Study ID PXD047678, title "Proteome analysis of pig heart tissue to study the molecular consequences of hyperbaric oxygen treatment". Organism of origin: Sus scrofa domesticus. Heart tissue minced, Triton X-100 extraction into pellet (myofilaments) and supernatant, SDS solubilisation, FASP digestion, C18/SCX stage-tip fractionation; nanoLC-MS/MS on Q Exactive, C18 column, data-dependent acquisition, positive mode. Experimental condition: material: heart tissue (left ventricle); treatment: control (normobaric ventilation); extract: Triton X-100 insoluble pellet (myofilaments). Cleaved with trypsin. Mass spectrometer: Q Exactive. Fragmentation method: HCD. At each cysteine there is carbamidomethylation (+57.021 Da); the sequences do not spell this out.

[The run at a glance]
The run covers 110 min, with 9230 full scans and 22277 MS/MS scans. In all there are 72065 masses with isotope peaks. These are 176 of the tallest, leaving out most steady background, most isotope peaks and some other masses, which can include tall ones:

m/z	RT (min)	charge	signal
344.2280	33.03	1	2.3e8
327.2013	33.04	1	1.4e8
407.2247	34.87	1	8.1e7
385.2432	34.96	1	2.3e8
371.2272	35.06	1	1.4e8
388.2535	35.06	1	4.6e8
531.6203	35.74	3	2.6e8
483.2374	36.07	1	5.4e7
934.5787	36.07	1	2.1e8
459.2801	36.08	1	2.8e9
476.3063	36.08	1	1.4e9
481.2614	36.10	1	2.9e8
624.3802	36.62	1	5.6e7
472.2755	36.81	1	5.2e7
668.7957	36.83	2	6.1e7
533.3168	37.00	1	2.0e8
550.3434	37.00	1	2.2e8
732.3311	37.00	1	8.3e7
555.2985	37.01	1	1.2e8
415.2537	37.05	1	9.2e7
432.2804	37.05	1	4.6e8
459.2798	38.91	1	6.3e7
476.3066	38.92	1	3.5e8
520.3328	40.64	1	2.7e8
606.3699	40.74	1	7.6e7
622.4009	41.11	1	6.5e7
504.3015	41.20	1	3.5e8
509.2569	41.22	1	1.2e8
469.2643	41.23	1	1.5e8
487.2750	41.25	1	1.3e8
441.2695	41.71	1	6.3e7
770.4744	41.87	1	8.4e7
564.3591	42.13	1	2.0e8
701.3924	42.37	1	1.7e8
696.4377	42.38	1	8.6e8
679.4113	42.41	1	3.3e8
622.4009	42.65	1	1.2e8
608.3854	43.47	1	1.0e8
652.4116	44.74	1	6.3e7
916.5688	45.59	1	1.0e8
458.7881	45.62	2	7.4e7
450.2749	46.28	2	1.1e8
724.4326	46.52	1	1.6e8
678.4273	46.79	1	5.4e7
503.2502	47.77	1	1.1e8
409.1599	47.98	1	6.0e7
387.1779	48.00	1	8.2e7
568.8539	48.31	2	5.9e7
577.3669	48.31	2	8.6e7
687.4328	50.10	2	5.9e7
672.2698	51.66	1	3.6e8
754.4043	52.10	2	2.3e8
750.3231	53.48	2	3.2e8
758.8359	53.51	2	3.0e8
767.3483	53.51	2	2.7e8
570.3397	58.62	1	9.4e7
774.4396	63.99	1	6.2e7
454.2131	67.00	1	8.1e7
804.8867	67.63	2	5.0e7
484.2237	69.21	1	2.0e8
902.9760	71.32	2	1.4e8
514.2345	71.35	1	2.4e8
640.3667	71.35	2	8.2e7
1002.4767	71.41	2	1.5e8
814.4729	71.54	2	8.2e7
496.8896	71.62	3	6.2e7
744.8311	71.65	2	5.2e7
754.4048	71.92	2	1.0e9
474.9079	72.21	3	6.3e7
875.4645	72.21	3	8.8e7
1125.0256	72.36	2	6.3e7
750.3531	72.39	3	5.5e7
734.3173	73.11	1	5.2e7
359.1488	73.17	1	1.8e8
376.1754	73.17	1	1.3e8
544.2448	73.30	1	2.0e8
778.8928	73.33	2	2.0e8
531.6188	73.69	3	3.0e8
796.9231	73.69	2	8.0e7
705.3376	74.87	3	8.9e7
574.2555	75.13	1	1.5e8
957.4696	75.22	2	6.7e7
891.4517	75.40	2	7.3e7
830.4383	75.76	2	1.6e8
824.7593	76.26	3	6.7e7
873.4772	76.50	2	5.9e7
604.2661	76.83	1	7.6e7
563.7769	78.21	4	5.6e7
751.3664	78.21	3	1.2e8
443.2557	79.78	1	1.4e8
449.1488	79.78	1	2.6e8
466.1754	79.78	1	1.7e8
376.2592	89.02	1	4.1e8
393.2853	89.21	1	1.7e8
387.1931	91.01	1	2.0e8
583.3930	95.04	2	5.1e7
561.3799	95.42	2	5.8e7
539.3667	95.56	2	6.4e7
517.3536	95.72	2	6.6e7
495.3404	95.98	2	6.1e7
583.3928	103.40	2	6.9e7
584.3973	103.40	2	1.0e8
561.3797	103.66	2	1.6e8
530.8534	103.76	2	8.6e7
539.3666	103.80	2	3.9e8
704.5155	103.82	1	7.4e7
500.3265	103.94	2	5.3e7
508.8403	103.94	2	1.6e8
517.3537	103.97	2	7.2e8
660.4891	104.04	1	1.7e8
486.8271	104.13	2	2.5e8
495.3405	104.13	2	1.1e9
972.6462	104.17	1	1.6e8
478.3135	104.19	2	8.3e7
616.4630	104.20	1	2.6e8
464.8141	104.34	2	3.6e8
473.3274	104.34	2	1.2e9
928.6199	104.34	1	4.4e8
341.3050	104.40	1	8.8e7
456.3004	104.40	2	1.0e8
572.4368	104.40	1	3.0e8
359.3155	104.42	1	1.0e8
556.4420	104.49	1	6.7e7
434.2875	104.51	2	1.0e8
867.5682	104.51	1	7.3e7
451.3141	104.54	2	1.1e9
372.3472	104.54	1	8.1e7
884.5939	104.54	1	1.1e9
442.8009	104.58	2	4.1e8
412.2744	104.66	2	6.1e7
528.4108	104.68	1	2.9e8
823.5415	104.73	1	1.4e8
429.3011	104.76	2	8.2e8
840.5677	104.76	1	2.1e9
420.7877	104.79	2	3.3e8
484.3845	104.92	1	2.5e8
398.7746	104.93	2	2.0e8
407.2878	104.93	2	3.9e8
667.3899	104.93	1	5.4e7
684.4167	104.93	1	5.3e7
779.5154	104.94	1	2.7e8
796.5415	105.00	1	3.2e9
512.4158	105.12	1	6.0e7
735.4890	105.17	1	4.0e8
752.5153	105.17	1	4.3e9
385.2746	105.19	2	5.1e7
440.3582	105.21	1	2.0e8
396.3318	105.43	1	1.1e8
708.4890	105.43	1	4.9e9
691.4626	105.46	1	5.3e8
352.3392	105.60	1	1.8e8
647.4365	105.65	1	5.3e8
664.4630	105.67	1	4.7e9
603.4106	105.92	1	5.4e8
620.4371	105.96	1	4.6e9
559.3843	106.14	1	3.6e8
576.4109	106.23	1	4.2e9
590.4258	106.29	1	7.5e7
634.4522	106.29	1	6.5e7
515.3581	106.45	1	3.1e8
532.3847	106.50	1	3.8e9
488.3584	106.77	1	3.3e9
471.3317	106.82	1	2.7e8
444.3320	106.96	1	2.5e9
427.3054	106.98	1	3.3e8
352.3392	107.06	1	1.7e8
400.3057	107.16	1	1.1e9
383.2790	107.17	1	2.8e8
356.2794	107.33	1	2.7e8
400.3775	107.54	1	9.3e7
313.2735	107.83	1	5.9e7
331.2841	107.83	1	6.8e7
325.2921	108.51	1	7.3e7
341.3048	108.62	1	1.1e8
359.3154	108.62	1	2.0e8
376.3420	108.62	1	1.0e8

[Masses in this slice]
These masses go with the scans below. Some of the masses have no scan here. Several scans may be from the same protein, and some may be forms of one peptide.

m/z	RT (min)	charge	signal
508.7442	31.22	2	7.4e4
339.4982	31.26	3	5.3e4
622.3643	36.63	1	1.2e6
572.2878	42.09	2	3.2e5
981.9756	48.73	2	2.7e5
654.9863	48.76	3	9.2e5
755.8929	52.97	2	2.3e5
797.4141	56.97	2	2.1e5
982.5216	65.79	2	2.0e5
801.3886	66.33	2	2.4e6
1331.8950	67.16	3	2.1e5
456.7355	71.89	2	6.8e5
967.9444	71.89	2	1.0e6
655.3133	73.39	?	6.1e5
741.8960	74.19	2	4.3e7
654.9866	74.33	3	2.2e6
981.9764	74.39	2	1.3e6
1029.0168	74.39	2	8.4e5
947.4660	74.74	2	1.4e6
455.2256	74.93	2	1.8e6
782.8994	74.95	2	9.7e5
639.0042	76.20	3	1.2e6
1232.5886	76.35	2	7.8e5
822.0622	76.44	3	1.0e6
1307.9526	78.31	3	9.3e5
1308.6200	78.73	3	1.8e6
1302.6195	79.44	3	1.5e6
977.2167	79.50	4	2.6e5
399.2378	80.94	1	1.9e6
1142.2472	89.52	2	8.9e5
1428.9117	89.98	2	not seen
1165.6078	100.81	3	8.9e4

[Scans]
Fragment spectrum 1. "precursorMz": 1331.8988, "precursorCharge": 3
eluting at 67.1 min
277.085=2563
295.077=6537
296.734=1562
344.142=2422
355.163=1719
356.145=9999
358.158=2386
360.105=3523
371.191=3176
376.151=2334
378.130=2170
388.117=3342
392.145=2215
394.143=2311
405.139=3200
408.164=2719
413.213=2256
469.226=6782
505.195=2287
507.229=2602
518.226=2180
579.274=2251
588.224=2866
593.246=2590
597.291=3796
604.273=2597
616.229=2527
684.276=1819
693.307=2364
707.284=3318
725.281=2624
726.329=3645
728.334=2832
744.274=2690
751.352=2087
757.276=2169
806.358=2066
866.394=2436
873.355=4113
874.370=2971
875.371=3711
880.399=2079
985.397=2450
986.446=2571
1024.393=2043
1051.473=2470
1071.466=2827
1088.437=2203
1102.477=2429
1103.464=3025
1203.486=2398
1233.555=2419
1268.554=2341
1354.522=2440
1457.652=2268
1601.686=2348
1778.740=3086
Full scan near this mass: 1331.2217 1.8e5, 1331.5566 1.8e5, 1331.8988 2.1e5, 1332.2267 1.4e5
Call: M(+15.99)ETEQPEETFPNTETN(+0.98)GEFGKRPAEDMEEEQAFK isolated at M+1 - about even, 40% or M(+15.99)ETEQPEETFPN(+0.98)TETNGEFGKRPAEDMEEEQAFK isolated at M+1 - less likely, 10%
Source protein: Heterogeneous nuclear ribonucleoprotein K (HNRNPK, A0A8D0RY22), if the peptide is right
Fragment ions for the first candidate: 277.09: b2 | 378.13: b3 | 751.35: y6 | 880.40: y7

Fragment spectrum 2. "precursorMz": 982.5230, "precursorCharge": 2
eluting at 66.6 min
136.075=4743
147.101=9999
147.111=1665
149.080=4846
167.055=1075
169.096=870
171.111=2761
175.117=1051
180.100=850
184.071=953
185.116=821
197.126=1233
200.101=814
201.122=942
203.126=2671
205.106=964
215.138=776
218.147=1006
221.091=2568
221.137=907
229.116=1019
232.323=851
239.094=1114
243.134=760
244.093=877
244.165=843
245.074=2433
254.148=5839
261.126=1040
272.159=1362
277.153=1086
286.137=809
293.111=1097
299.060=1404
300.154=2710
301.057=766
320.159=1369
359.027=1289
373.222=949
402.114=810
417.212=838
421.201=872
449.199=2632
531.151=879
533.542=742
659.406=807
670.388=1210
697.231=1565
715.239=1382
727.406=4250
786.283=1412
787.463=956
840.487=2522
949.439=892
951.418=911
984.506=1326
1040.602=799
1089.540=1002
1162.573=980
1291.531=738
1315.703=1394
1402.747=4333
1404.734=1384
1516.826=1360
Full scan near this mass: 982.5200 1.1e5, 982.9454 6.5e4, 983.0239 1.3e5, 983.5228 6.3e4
Call: YGVEISSSTSILGPSIPTR - almost certain, 99%
Source protein: ATP synthase mitochondrial F1 complex assembly factor 2 (ATPAF2, A0A8D0PLL1)
Fragment ions: 136.08: imm. Y | 175.12: y1 | 221.09: b2 | 286.14: internal GVE | 320.16: b3 | 373.22: y3 | 449.20: b4 | 670.39: y6 | 727.41: y7 | 840.49: y8 | 1040.60: y10 | 1315.70: y13 | 1402.75: y14

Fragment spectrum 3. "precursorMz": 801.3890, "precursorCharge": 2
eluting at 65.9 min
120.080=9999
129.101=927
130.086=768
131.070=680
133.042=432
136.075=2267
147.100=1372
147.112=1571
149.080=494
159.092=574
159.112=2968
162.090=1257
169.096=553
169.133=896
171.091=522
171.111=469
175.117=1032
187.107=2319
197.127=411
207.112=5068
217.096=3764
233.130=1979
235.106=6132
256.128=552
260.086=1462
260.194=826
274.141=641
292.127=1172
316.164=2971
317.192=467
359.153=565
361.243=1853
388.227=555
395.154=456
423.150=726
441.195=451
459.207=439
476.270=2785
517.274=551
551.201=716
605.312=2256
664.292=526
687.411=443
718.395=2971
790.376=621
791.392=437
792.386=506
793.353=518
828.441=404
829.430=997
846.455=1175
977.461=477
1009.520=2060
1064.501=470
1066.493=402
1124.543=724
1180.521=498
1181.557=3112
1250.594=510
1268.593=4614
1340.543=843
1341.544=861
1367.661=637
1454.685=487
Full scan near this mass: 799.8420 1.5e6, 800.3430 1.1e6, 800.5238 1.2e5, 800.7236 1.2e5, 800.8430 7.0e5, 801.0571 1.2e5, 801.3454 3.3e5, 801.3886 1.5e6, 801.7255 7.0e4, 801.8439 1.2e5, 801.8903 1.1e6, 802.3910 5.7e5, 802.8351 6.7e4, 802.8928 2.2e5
Call: FSVSGDYQLEDTLK - almost certain, 99%
Source protein: a variant or close relative of Serpin A3-8 (LOC396685, A0A4X1SFV1)
Fragment ions: 120.08: imm. F | 129.10: y1-H2O | 130.09: y1-NH3 | 136.08: imm. Y | 147.11: y1 | 159.11: internal SV-CO | 169.10: internal SV-H2O | 187.11: internal SV | 207.11: a2 | 217.10: b2-H2O | 235.11: b2 | 260.09: internal SGD | 260.19: y2 | 292.13: internal YQ | 316.16: b3-H2O | 359.15: internal VSGD | 361.24: y3 | 423.15: internal SGDY | 459.21: internal LEDT | 476.27: y4 | 605.31: y5 | 718.40: y6 | 792.39: prec-H2O 2+ | 828.44: y7-H2O | 829.43: y7-NH3 | 846.46: y7 | 1009.52: y8 | 1124.54: y9 | 1181.56: y10 | 1250.59: y11-H2O | 1268.59: y11 | 1367.66: y12 | 1454.69: y13

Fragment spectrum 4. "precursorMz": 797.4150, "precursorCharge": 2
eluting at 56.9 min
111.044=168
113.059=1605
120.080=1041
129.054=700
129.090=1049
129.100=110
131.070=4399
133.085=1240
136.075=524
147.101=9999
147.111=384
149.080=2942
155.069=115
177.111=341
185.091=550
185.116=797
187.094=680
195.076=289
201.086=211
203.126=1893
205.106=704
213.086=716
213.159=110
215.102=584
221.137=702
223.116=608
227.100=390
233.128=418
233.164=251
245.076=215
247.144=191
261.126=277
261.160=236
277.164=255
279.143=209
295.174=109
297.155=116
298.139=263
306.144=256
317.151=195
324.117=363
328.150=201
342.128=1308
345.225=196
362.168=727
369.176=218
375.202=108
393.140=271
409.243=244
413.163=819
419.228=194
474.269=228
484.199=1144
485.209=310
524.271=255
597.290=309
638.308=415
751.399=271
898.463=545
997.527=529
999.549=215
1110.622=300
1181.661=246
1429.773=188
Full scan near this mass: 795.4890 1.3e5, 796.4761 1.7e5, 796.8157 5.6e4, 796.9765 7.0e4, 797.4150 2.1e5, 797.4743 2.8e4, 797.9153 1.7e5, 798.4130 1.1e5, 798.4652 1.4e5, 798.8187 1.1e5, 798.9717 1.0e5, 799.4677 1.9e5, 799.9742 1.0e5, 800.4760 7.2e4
Call: DPEAAIVFINDYVK - almost certain, 99%
Source protein: Serpin A3-8 (LOC396685, A0A4X1SFV1)
Fragment ions: 120.08: imm. F | 129.10: y1-H2O | 136.08: imm. Y | 147.11: y1 | 185.09: a2 | 195.08: b2-H2O | 213.09: b2 | 298.14: internal PEA | 324.12: b3-H2O | 342.13: b3 | 369.18: internal PEAA | 375.20: internal FIN | 393.14: internal NDY | 409.24: y3 | 413.16: b4 | 474.27: internal VFIN | 484.20: b5 | 524.27: y4 | 597.29: b6 | 638.31: y5 | 751.40: y6 | 898.46: y7 | 997.53: y8 | 1110.62: y9 | 1181.66: y10

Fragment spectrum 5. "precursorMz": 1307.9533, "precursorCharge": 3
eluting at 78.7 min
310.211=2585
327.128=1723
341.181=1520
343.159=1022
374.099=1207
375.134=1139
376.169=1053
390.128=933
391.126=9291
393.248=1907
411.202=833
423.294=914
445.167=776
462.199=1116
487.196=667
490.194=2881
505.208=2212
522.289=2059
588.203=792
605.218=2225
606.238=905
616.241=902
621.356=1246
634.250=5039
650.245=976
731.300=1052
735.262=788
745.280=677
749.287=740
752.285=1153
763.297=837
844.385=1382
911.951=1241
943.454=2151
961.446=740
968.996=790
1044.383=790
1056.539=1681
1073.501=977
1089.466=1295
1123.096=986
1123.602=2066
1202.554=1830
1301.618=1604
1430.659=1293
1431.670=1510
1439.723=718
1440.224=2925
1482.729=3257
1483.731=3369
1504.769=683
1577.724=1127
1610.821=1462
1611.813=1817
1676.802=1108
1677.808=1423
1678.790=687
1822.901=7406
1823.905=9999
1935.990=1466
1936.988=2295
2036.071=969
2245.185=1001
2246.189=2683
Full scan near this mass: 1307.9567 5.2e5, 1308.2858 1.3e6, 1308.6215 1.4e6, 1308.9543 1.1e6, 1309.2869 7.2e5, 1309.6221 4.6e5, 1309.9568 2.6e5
Call: M(+15.99)NEVDFYEPFMEEPIVIPDKPYTEEEIVEFVK - highly likely, 90%
Source protein: Calsequestrin (A0A8D0UHZ0)
Fragment ions: 310.21: internal PIV | 327.13: b3-CH4SO | 341.18: internal PDK | 343.16: internal NEV | 374.10: b3-NH3 | 376.17: internal PFM | 390.13: internal MEE | 391.13: b3 | 393.25: y3 | 423.29: internal PIVI | 462.20: a4 | 490.19: b4 | 505.21: internal EPFM | 522.29: y4 | 605.22: b5 | 621.36: y5 | 634.25: internal PFMEE | 731.30: internal PFMEEP | 735.26: b6-NH3 | 752.29: b6 | 911.95: y15 2+ | 1044.38: b8 | 1123.10: y19 2+ | 1123.60: y19 2+ isotope | 1439.72: y24 2+ | 1482.73: y12 | 1483.73: y12 isotope | 1610.82: y13 | 1611.81: y13 isotope | 1822.90: y15 | 1823.91: y15 isotope | 1935.99: y16 | 1936.99: y16 isotope | 2245.19: y19

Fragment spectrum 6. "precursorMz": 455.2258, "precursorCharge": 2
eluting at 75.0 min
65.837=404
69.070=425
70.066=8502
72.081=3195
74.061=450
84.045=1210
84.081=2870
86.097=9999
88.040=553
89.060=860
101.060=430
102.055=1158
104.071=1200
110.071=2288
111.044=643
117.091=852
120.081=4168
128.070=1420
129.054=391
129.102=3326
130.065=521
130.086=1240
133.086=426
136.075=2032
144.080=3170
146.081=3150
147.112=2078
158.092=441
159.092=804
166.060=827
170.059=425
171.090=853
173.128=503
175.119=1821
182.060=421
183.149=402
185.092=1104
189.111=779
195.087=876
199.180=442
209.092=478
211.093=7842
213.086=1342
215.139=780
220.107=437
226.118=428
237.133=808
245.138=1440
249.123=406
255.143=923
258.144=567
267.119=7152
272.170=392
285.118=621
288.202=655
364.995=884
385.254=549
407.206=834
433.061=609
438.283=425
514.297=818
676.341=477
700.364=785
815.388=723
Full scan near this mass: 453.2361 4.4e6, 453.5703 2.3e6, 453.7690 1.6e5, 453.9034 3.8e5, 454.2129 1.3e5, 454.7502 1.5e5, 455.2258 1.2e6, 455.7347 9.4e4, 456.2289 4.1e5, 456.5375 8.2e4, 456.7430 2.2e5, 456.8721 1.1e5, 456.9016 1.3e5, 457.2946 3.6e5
Call: unknown

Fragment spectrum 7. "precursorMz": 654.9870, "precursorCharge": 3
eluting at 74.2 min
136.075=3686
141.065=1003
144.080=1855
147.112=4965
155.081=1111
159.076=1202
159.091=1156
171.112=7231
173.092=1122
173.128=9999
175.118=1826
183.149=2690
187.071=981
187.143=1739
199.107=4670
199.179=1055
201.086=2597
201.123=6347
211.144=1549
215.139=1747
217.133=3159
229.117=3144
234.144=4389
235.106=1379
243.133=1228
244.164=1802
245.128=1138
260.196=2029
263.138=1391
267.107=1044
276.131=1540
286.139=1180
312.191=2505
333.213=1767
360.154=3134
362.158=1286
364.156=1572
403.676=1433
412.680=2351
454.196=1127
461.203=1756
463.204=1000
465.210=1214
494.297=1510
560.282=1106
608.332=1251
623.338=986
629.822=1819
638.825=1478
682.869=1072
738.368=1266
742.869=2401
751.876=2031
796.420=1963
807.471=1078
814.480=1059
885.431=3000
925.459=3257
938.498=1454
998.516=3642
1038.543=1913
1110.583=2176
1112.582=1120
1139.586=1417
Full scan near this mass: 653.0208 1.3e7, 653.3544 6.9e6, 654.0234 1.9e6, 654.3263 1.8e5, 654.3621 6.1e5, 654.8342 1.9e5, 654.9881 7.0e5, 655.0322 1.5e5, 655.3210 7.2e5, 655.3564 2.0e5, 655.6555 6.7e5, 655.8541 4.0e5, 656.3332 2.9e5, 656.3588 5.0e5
Call: TPFDPEHTIESTFQVSK - almost certain, 99%
Source protein: a variant or close relative of Serpin A3-8 (LOC396685, A0A4X1SFV1)
Fragment ions: 147.11: y1 | 171.11: a2 | 199.11: b2 | 234.14: y2 | 333.21: y3 | 360.15: internal PFD | 403.68: b7-H2O 2+ | 412.68: b7 2+ | 454.20: b8-H2O 2+ | 461.20: b4 | 463.20: b8 2+ | 465.21: internal PEHT | 608.33: y5 | 629.82: y11-H2O 2+ | 638.83: y11 2+ | 742.87: y13-H2O 2+ | 751.88: y13 2+ | 796.42: y7 | 925.46: y8 | 1038.54: y9 | 1139.59: y10

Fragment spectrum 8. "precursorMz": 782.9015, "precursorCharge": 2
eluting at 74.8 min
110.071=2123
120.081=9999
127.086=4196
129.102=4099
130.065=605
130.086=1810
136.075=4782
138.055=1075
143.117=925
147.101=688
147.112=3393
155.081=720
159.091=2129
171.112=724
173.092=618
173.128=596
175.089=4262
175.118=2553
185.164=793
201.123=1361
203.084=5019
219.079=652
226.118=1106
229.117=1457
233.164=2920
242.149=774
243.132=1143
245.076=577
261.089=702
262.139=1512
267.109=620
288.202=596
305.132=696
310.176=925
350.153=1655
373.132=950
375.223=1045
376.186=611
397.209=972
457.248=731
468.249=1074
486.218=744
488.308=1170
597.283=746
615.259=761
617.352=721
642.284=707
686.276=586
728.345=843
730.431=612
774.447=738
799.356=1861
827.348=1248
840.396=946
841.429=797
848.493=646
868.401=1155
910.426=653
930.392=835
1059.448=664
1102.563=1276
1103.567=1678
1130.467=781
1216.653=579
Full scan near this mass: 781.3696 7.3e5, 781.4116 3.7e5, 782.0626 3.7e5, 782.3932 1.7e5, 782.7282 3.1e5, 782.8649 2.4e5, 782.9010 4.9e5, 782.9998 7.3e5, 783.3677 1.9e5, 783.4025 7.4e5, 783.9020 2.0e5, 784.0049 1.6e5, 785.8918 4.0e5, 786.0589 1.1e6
Call: AMFIDEQLELLDK - almost certain, 99%
Source protein: a variant or close relative of Serpin A3-8 (LOC396685, A0A4X1SFV1)
Fragment ions: 120.08: imm. F | 129.10: y1-H2O | 130.09: y1-NH3 | 147.11: y1 | 175.09: a2 | 203.08: b2 | 262.14: y2 | 350.15: b3 | 373.13: internal DEQ | 375.22: y3 | 376.19: internal FID | 486.22: internal IDEQ | 488.31: y4 | 617.35: y5 | 730.43: y6 | 1102.56: y9 | 1103.57: y9 isotope

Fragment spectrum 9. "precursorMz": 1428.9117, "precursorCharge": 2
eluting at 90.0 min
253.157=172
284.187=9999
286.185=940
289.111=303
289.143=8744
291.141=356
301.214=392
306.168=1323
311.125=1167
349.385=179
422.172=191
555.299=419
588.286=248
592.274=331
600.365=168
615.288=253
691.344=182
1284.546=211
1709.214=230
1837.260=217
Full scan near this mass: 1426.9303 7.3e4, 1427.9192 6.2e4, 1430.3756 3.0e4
Call: unidentified

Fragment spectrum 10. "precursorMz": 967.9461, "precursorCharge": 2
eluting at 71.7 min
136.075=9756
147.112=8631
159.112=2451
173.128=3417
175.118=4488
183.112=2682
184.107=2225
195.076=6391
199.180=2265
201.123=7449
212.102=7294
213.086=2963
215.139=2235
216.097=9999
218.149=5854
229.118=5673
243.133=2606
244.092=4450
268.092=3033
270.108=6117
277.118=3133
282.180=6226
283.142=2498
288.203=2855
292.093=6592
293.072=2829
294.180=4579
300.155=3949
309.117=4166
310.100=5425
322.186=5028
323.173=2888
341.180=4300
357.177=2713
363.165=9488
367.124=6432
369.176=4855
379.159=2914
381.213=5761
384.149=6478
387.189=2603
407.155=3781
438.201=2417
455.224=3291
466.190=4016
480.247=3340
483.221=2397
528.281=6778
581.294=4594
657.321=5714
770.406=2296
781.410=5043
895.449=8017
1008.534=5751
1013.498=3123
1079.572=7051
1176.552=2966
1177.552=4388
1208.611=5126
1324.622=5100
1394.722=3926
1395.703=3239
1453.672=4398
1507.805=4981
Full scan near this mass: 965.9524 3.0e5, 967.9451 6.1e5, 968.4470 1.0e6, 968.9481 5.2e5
Call: NPDGVEFYNEIEFYAK - almost certain, 99%
Source protein: Prostaglandin E synthase 3 like (PTGES3L, A0A8D1CIA2)
Fragment ions: 136.08: imm. Y | 147.11: y1 | 184.11: a2 | 195.08: b2-NH3 | 201.12: y2-NH3 | 212.10: b2 | 218.15: y2 | 270.11: internal PDG | 309.12: b3-H2O | 310.10: b3-NH3 | 357.18: internal NEI | 367.12: b4-NH3 | 369.18: internal PDGV | 381.21: y3 | 384.15: b4 | 407.16: internal YNE | 455.22: a5 | 466.19: b5-NH3 | 483.22: b5 | 528.28: y4 | 657.32: y5 | 770.41: y6 | 1013.50: y8 | 1176.55: y9

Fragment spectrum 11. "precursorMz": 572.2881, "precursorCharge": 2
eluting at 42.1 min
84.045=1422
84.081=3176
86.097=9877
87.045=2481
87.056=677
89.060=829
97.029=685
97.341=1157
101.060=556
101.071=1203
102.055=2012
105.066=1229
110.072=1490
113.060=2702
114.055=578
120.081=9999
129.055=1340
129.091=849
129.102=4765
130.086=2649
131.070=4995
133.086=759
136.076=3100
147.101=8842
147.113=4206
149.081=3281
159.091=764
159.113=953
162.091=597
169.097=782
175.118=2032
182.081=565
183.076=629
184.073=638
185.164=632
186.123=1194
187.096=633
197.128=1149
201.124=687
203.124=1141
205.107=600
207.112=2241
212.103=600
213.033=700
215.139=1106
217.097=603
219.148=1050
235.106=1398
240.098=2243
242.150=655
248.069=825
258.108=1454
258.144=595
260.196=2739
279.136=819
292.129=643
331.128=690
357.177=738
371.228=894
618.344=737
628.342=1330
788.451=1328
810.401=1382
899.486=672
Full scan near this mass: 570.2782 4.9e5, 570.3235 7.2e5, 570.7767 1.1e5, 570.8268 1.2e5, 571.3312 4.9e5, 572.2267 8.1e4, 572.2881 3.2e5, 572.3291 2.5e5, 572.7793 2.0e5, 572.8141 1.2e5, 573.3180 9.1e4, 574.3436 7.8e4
Call: FSVSGDYQLK - highly likely, 90%
Source protein: Serpin A3-8 (LOC396685, A0A4X1SFV1)
Fragment ions: 84.05: imm. Q-NH3 | 84.08: imm. K-NH3 | 86.10: imm. L/I | 101.07: imm. Q | 120.08: imm. F | 129.10: y1-H2O | 130.09: y1-NH3 | 136.08: imm. Y | 147.11: y1 | 207.11: a2 | 217.10: b2-H2O | 235.11: b2 | 260.20: y2 | 371.23: y3-NH3 | 810.40: y7

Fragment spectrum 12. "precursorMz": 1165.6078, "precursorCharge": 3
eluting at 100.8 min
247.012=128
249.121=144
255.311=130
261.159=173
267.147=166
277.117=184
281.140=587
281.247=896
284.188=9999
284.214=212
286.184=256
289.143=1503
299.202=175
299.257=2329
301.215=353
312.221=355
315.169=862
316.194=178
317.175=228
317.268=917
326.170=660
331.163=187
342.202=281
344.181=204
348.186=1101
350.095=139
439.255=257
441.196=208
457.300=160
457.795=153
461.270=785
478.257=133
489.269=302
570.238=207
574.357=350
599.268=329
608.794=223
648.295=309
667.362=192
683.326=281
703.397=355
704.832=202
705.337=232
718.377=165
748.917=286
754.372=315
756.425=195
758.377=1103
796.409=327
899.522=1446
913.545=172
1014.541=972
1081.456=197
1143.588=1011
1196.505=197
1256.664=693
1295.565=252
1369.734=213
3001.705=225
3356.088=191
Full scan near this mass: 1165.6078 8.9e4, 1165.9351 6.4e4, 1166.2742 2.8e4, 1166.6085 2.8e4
Call: TIEFDGEFAADVLVEFLLDLIEDPVEIINSK isolated at M+1 - highly likely, 90%
Source protein: Calsequestrin (A0A8D0UHZ0)
Fragment ions: 326.17: b3-H2O | 331.16: y3-NH3 | 342.20: internal LVE | 344.18: b3 | 348.19: y3 | 439.26: internal PVEI | 441.20: internal EDPV | 461.27: y4 | 489.27: internal LVEF | 574.36: y5 | 703.40: y6 | 899.52: y8 | 1014.54: y9 | 1143.59: y10 | 1196.51: b11 | 1256.66: y11 | 1295.57: b12 | 1369.73: y12

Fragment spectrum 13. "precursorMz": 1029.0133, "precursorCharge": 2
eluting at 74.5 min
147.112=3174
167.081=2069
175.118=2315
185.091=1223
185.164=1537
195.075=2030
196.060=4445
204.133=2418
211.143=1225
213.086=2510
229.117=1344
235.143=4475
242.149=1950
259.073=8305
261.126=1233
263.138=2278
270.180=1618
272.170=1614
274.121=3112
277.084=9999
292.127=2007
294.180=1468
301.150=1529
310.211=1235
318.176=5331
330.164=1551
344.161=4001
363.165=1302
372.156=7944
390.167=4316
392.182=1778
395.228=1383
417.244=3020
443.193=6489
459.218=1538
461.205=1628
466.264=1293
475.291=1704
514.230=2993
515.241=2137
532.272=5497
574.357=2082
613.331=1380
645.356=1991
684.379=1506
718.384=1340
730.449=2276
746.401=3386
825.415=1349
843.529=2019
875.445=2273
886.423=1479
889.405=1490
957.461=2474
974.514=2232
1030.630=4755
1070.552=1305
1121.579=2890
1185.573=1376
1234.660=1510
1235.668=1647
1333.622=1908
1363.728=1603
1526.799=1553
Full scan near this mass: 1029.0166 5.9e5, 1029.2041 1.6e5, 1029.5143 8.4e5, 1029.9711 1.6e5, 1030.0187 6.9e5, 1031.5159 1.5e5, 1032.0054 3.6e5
Call: EM(+15.99)IAAYQLFVETIDVNGK - almost certain, 99%
Source protein: Cadherin-13 (CDH13, A0A8D0JU15)
Fragment ions: 147.11: y1 | 204.13: y2 | 213.09: b2-CH4SO | 229.12: internal VE | 242.15: internal QL | 259.07: b2-H2O | 261.13: internal M(+15.99)I | 277.08: b2 | 292.13: internal YQ | 301.15: y3-NH3 | 318.18: y3 | 330.16: internal VET | 363.17: internal AYQ | 372.16: b3-H2O | 390.17: b3 | 417.24: y4 | 443.19: b4-H2O | 461.21: b4 | 514.23: b5-H2O | 515.24: y5-NH3 | 532.27: y5 | 645.36: y6 | 746.40: y7 | 875.45: y8 | 974.51: y9 | 1121.58: y10 | 1234.66: y11 | 1235.67: y11 isotope

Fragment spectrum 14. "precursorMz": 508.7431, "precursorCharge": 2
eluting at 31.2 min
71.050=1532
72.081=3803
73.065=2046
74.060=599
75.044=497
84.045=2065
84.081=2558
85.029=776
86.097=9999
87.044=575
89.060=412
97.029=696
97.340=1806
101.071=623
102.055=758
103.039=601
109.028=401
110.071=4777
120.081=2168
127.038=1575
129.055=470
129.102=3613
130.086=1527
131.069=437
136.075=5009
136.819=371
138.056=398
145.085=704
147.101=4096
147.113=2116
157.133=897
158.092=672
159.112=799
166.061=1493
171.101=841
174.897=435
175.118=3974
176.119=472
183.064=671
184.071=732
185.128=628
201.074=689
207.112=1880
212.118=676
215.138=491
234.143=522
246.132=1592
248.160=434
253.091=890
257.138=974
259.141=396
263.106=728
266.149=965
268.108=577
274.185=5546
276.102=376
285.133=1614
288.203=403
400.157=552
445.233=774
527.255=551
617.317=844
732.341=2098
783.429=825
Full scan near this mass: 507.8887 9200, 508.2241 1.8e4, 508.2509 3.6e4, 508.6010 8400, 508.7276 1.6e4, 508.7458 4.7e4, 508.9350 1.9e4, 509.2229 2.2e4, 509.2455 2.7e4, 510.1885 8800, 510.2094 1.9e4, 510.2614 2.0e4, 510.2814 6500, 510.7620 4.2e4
Call: FHDIDDVR - highly likely, 95%
Source protein: inorganic diphosphatase (A0A8D1ZSH8)
Fragment ions: 72.08: imm. V | 86.10: imm. L/I | 110.07: imm. H | 120.08: imm. F | 158.09: y1-NH3 | 175.12: y1 | 257.14: a2 | 274.19: y2 | 285.13: b2 | 400.16: b3 | 617.32: y5 | 732.34: y6

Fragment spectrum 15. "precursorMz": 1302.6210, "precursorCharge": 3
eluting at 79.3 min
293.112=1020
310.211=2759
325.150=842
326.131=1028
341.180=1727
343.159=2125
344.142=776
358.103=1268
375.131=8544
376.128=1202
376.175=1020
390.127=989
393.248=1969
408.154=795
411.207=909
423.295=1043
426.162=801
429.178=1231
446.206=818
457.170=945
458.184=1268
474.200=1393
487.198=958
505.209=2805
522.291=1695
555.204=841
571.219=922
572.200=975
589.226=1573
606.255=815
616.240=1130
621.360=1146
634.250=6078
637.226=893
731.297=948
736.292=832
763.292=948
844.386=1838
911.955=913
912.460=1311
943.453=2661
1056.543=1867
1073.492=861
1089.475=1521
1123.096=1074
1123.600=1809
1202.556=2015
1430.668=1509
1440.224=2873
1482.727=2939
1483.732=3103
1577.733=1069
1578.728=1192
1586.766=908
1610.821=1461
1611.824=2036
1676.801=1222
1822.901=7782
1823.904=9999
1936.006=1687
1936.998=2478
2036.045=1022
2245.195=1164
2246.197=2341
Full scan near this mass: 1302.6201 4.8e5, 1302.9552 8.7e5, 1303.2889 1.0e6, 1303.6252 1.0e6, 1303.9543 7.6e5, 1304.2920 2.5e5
Compared with scan 5, the neutral mass is about 16.00 Da lighter. Recurring here: scan 5's y5, y12, y13, y15, y15 2+, y16, y19 and y19 2+. Shifted by that mass: scan 5's b3 to 375.13, b4 to 474.20, b5 to 589.23, b6 to 736.29.
Call: MNEVDFYEPFMEEPIVIPDKPYTEEEIVEFVK - highly likely, 90%
Source protein: Calsequestrin (A0A8D0UHZ0)
Fragment ions: 310.21: internal PIV | 325.15: internal NEV-H2O | 326.13: internal EVD-H2O | 341.18: internal PDK | 343.16: internal NEV | 344.14: internal EVD | 358.10: b3-NH3 | 375.13: b3 | 393.25: y3 | 408.15: internal FME | 423.30: internal PIVI | 426.16: internal DFY | 446.21: a4 | 457.17: b4-NH3 | 458.18: internal NEVD | 474.20: b4 | 505.21: internal EPFM | 522.29: y4 | 555.20: internal DFYE | 571.22: b5-H2O | 572.20: b5-NH3 | 589.23: b5 | 621.36: y5 | 634.25: internal PFMEE | 736.29: b6 | 911.96: y15 2+ | 912.46: y15 2+ isotope | 1123.10: y19 2+ | 1123.60: y19 2+ isotope | 1482.73: y12 | 1483.73: y12 isotope | 1610.82: y13 | 1611.82: y13 isotope | 1822.90: y15 | 1823.90: y15 isotope | 1936.01: y16 | 1937.00: y16 isotope | 2245.20: y19 | 2246.20: y19 isotope

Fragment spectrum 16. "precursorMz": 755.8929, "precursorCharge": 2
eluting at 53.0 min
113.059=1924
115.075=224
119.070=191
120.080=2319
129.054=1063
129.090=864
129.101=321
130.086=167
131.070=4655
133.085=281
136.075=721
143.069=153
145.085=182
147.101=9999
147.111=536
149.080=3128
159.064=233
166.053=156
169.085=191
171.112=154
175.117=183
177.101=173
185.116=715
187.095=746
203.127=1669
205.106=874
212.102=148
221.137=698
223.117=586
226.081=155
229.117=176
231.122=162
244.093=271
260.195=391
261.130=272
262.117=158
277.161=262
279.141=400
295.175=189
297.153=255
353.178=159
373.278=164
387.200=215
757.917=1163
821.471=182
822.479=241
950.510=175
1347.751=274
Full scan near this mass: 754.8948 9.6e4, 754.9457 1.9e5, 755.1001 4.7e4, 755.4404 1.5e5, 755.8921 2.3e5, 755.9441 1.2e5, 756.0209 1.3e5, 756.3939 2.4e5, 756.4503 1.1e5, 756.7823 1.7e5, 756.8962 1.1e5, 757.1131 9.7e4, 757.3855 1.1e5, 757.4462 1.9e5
Call: LGFNEEGS(+27.99)LYILK - less likely, 35%
Source protein: Calsequestrin (A0A8D0UHZ0), if the peptide is right
Fragment ions: 120.08: imm. F | 129.10: y1-H2O | 130.09: y1-NH3 | 136.08: imm. Y | 147.11: y1 | 171.11: b2 | 260.20: y2 | 373.28: y3 | 821.47: y7 | 950.51: y8

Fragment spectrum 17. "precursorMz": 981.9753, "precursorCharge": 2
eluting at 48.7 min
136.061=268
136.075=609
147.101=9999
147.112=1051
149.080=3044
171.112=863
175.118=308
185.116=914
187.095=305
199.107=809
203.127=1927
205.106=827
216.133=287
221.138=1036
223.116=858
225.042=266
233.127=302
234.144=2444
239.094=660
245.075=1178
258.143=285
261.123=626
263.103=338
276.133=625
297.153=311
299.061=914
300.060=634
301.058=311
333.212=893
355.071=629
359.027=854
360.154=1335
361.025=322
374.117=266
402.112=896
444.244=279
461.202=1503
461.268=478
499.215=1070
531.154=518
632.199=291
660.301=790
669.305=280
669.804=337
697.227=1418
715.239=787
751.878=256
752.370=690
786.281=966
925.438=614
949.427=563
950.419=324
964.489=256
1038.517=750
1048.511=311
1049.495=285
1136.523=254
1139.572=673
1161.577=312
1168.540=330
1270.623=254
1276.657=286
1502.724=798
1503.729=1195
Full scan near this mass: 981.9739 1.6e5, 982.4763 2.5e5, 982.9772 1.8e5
The same neutral mass as scan 7, at another charge, but 25 min earlier. The peaks in common include that scan's b2, b4, y1, y2, y3 and y13 2+.
Call: TPFDPEHTIESTFQVSK - almost certain, 99%
Source protein: a variant or close relative of Serpin A3-8 (LOC396685, A0A4X1SFV1)
Fragment ions: 147.11: y1 | 171.11: a2 | 199.11: b2 | 216.13: y2-H2O | 234.14: y2 | 333.21: y3 | 360.15: internal PFD | 444.24: y4-NH3 | 461.20: b4 | 461.27: y4 | 669.31: b12-H2O 2+ | 669.80: b12-H2O 2+ isotope | 751.88: y13 2+ | 1276.66: y11 | 1502.72: y13 | 1503.73: y13 isotope

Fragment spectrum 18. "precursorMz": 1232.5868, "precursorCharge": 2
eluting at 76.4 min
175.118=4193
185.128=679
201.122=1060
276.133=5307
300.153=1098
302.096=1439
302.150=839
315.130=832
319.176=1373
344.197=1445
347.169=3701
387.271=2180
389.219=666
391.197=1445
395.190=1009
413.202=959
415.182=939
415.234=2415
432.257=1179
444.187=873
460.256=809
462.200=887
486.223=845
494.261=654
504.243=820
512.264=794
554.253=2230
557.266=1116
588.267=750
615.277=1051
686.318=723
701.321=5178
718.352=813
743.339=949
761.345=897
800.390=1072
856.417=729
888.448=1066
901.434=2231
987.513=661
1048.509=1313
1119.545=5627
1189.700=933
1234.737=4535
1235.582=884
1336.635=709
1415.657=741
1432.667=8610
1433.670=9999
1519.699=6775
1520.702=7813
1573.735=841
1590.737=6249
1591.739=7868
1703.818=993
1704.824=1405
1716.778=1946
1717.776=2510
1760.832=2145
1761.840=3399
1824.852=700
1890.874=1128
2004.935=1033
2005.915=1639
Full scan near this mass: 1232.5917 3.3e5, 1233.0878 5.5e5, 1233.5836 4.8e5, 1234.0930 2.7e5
Call: AGFALDEGLASPTDAFTVFYSER - almost certain, 99%
Source protein: Aminoacylase-1 (ACY1, P37111)
Fragment ions: 175.12: y1 | 185.13: internal AL | 201.12: internal TV | 276.13: b3 | 300.15: internal ALD | 302.10: internal DEG | 319.18: a4 | 347.17: b4 | 389.22: internal GFAL | 415.18: internal LDEG | 432.26: a5 | 460.26: b5 | 554.25: y4 | 557.27: b6-H2O | 686.32: b7-H2O | 701.32: y5 | 743.34: b8-H2O | 761.35: b8 | 800.39: y6 | 856.42: b9-H2O | 901.43: y7 | 1048.51: y8 | 1119.55: y9 | 1432.67: y12 | 1433.67: y12 isotope | 1519.70: y13 | 1520.70: y13 isotope | 1590.74: y14 | 1591.74: y14 isotope | 1703.82: y15 | 1704.82: y15 isotope | 1760.83: y16 | 1761.84: y16 isotope

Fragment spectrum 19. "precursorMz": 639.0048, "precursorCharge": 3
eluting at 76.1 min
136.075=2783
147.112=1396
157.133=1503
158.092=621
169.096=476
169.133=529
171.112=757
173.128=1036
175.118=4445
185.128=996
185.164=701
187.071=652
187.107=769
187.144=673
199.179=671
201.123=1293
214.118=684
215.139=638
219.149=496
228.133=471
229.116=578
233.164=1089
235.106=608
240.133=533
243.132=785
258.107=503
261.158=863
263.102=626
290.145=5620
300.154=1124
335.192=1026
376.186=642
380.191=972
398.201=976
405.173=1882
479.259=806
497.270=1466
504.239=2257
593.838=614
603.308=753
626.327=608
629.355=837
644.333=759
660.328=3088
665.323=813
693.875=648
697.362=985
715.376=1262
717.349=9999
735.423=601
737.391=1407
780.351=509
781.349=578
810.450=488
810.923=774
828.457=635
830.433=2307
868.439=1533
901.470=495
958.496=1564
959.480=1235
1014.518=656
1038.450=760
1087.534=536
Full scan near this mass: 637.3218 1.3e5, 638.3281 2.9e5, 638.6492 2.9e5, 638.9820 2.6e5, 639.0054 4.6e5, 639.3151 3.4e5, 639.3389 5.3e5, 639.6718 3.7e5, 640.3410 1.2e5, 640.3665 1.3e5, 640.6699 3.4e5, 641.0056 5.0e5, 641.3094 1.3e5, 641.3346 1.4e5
Call: TGPAAVFALEGALGGVVDDR - almost certain, 99%
Source protein: Dysferlin (A0A8D0WS70)
Fragment ions: 157.13: internal AL-CO | 158.09: y1-NH3 | 169.10: internal PA | 171.11: internal AV | 175.12: y1 | 185.13: internal AL | 187.07: internal EG | 214.12: internal GGV | 215.14: internal LE-CO | 228.13: a3 | 240.13: internal PAA | 243.13: internal LE | 258.11: internal EGA | 290.15: y2 | 300.15: internal LEG | 380.19: b5-H2O | 398.20: b5 | 405.17: y3 | 479.26: b6-H2O | 497.27: b6 | 504.24: y4 | 603.31: y5 | 626.33: b7-H2O | 644.33: b7 | 660.33: y6 | 697.36: b8-H2O | 715.38: b8 | 717.35: y7 | 810.45: b9-H2O | 828.46: b9 | 830.43: y8 | 901.47: y9 | 958.50: y10 | 1014.52: b11 | 1087.53: y11

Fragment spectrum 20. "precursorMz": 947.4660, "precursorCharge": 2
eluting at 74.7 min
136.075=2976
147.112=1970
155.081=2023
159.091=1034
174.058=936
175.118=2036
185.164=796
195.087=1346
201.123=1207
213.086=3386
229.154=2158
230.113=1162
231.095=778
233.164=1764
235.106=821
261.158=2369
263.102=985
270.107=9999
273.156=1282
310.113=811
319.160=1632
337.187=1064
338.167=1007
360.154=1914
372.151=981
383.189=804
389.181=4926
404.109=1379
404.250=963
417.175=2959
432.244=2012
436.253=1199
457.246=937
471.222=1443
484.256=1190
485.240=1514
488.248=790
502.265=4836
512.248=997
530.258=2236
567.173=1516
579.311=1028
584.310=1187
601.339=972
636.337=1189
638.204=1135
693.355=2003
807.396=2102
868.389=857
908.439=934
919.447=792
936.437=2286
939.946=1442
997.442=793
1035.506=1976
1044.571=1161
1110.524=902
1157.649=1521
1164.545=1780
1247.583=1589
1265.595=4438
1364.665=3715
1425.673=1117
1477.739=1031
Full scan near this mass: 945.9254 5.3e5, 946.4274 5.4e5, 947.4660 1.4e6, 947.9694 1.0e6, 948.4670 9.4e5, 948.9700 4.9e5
Call: (+42.01)-MDDYAVLSDAELAAVLR - highly likely, 90%
Source protein: Emerin (EMD, A0A4X1SJG6)
Fragment ions: 136.08: imm. Y | 174.06: b1 | 175.12: y1 | 404.11: b3 | 567.17: b4 | 638.20: b5 | 1044.57: y10 | 1157.65: y11

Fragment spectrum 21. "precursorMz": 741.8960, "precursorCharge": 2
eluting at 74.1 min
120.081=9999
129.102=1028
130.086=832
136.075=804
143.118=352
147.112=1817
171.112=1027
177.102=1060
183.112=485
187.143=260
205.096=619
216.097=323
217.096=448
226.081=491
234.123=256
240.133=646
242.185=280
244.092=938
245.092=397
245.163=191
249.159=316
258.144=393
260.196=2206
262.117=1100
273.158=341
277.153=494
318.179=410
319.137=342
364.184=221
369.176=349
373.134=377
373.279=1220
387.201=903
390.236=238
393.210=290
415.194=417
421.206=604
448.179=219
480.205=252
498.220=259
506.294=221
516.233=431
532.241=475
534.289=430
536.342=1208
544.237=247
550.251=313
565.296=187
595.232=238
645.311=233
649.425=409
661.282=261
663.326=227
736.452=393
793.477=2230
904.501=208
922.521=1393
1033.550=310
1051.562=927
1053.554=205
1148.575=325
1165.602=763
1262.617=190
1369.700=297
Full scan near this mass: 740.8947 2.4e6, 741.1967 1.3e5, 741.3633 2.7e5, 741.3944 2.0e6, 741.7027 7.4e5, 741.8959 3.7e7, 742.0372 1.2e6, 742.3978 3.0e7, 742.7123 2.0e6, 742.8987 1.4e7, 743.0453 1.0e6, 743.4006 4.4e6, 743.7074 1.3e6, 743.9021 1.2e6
Call: LGFNEEGSLYILK - almost certain, 99%
Source protein: Calsequestrin (A0A8D0UHZ0)
Fragment ions: 120.08: imm. F | 129.10: y1-H2O | 130.09: y1-NH3 | 136.08: imm. Y | 143.12: a2 | 147.11: y1 | 171.11: b2 | 177.10: internal GF-CO | 205.10: internal GF | 216.10: internal NE-CO | 226.08: internal NE-H2O | 234.12: internal FN-CO | 240.13: internal GSL-H2O | 242.19: y2-H2O | 244.09: internal NE | 249.16: internal LY-CO | 258.14: internal GSL | 260.20: y2 | 262.12: internal FN | 277.15: internal LY | 318.18: b3 | 319.14: internal GFN | 364.18: internal SLY | 373.13: internal NEE | 373.28: y3 | 390.24: internal LYI | 415.19: b4-NH3 | 421.21: internal GSLY | 448.18: internal GFNE | 536.34: y4 | 544.24: b5-NH3 | 649.43: y5 | 736.45: y6 | 793.48: y7 | 904.50: y8-H2O | 922.52: y8 | 1033.55: y9-H2O | 1051.56: y9 | 1148.58: y10-NH3 | 1165.60: y10 | 1369.70: y12

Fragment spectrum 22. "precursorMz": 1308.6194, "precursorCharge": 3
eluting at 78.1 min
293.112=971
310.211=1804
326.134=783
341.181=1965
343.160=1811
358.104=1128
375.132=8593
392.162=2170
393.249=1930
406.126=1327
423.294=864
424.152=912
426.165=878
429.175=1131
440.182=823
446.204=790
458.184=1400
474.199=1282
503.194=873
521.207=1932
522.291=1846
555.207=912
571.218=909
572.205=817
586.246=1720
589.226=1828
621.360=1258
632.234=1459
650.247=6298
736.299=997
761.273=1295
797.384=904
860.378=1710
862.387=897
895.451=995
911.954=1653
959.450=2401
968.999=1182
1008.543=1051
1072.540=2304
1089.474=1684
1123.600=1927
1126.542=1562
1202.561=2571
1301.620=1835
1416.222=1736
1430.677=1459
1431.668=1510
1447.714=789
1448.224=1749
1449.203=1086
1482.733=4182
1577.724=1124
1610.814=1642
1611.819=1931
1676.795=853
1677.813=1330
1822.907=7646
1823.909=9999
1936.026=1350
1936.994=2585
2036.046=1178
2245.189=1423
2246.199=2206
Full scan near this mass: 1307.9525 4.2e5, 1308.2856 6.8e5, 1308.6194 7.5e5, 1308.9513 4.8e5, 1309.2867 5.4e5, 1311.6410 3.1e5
Call: MNEVDFYEPFM(+15.99)EEPIVIPDKPYTEEEIVEFVK isolated at M+2 - highly likely, 90%
Source protein: Calsequestrin (A0A8D0UHZ0)
Fragment ions: 310.21: internal PIV | 341.18: internal PDK | 343.16: internal NEV | 358.10: b3-NH3 | 375.13: b3 | 392.16: internal PFM(+15.99) | 393.25: y3 | 406.13: internal M(+15.99)EE | 423.29: internal PIVI | 424.15: internal FM(+15.99)E | 426.17: internal DFY | 440.18: internal FYE | 446.20: a4 | 458.18: internal NEVD | 474.20: b4 | 521.21: internal EPFM(+15.99) | 522.29: y4 | 555.21: internal DFYE | 571.22: b5-H2O | 572.21: b5-NH3 | 589.23: b5 | 621.36: y5 | 650.25: internal PFM(+15.99)EE | 736.30: b6 | 911.95: y15 2+ | 1447.71: y24 2+ | 1448.22: y24 2+ isotope | 1482.73: y12 | 1610.81: y13 | 1611.82: y13 isotope | 1822.91: y15 | 1823.91: y15 isotope | 2245.19: y19 | 2246.20: y19 isotope

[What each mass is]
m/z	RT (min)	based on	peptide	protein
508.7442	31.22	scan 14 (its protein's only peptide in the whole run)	FHDIDDVR	inorganic diphosphatase (A0A8D1ZSH8) (rests on one peptide)
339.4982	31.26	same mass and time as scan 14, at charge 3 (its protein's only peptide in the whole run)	FHDIDDVR	inorganic diphosphatase (A0A8D1ZSH8) (rests on one peptide)
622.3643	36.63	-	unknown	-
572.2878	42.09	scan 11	FSVSGDYQLK	Serpin A3-8 (A0A4X1SFV1)
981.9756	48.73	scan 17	TPFDPEHTIESTFQVSK	a variant or close relative of Serpin A3-8 (A0A4X1SFV1)
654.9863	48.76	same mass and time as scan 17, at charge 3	TPFDPEHTIESTFQVSK	a variant or close relative of Serpin A3-8 (A0A4X1SFV1)
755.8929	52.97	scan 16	LGFNEEGS(+27.99)LYILK (only a guess)	Calsequestrin (A0A8D0UHZ0), if the peptide is right
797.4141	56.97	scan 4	DPEAAIVFINDYVK	Serpin A3-8 (A0A4X1SFV1)
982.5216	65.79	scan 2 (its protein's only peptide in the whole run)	YGVEISSSTSILGPSIPTR	ATPAF2 (rests on one peptide)
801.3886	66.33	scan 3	FSVSGDYQLEDTLK	a variant or close relative of Serpin A3-8 (A0A4X1SFV1)
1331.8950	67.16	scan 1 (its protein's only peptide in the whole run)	M(+15.99)ETEQPEETFPNTETN(+0.98)GEFGKRPAEDMEEEQAFK isolated at M+1 (only a guess)	HNRNPK, if the peptide is right (rests on one peptide)
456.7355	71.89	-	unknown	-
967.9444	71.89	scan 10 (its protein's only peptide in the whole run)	NPDGVEFYNEIEFYAK	PTGES3L (rests on one peptide)
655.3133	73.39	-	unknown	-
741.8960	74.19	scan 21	LGFNEEGSLYILK	Calsequestrin (A0A8D0UHZ0)
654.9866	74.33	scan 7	TPFDPEHTIESTFQVSK	a variant or close relative of Serpin A3-8 (A0A4X1SFV1)
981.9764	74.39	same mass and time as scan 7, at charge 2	TPFDPEHTIESTFQVSK	a variant or close relative of Serpin A3-8 (A0A4X1SFV1)
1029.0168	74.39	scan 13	EM(+15.99)IAAYQLFVETIDVNGK	CDH13
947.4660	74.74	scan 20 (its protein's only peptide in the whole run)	(+42.01)-MDDYAVLSDAELAAVLR	EMD (rests on one peptide)
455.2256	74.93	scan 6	unknown	-
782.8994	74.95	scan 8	AMFIDEQLELLDK	a variant or close relative of Serpin A3-8 (A0A4X1SFV1)
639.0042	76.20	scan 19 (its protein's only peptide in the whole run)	TGPAAVFALEGALGGVVDDR	Dysferlin (A0A8D0WS70) (rests on one peptide)
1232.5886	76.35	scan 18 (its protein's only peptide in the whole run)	AGFALDEGLASPTDAFTVFYSER	ACY1 (rests on one peptide)
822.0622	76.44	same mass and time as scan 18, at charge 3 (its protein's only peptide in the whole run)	AGFALDEGLASPTDAFTVFYSER	ACY1 (rests on one peptide)
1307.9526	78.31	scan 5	M(+15.99)NEVDFYEPFMEEPIVIPDKPYTEEEIVEFVK	Calsequestrin (A0A8D0UHZ0)
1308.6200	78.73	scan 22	MNEVDFYEPFM(+15.99)EEPIVIPDKPYTEEEIVEFVK isolated at M+2	Calsequestrin (A0A8D0UHZ0)
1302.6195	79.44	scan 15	MNEVDFYEPFMEEPIVIPDKPYTEEEIVEFVK	Calsequestrin (A0A8D0UHZ0)
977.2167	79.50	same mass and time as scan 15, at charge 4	MNEVDFYEPFMEEPIVIPDKPYTEEEIVEFVK	Calsequestrin (A0A8D0UHZ0)
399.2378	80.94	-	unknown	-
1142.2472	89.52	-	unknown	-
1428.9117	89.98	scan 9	unknown	-
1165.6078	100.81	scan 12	TIEFDGEFAADVLVEFLLDLIEDPVEIINSK isolated at M+1	Calsequestrin (A0A8D0UHZ0)

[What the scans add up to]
- Scans 3, 4, 7, 8, 11 and 17: 5 peptides of Serpin A3-8 (LOC396685, A0A4X1SFV1) or of its close relatives.
- Scans 5, 12, 15, 21 and 22: 3 peptides of Calsequestrin (A0A8D0UHZ0). These scans cover residues 106-118, 122-152 and 211-242 of its 409 residues. Scan 16 may belong here too.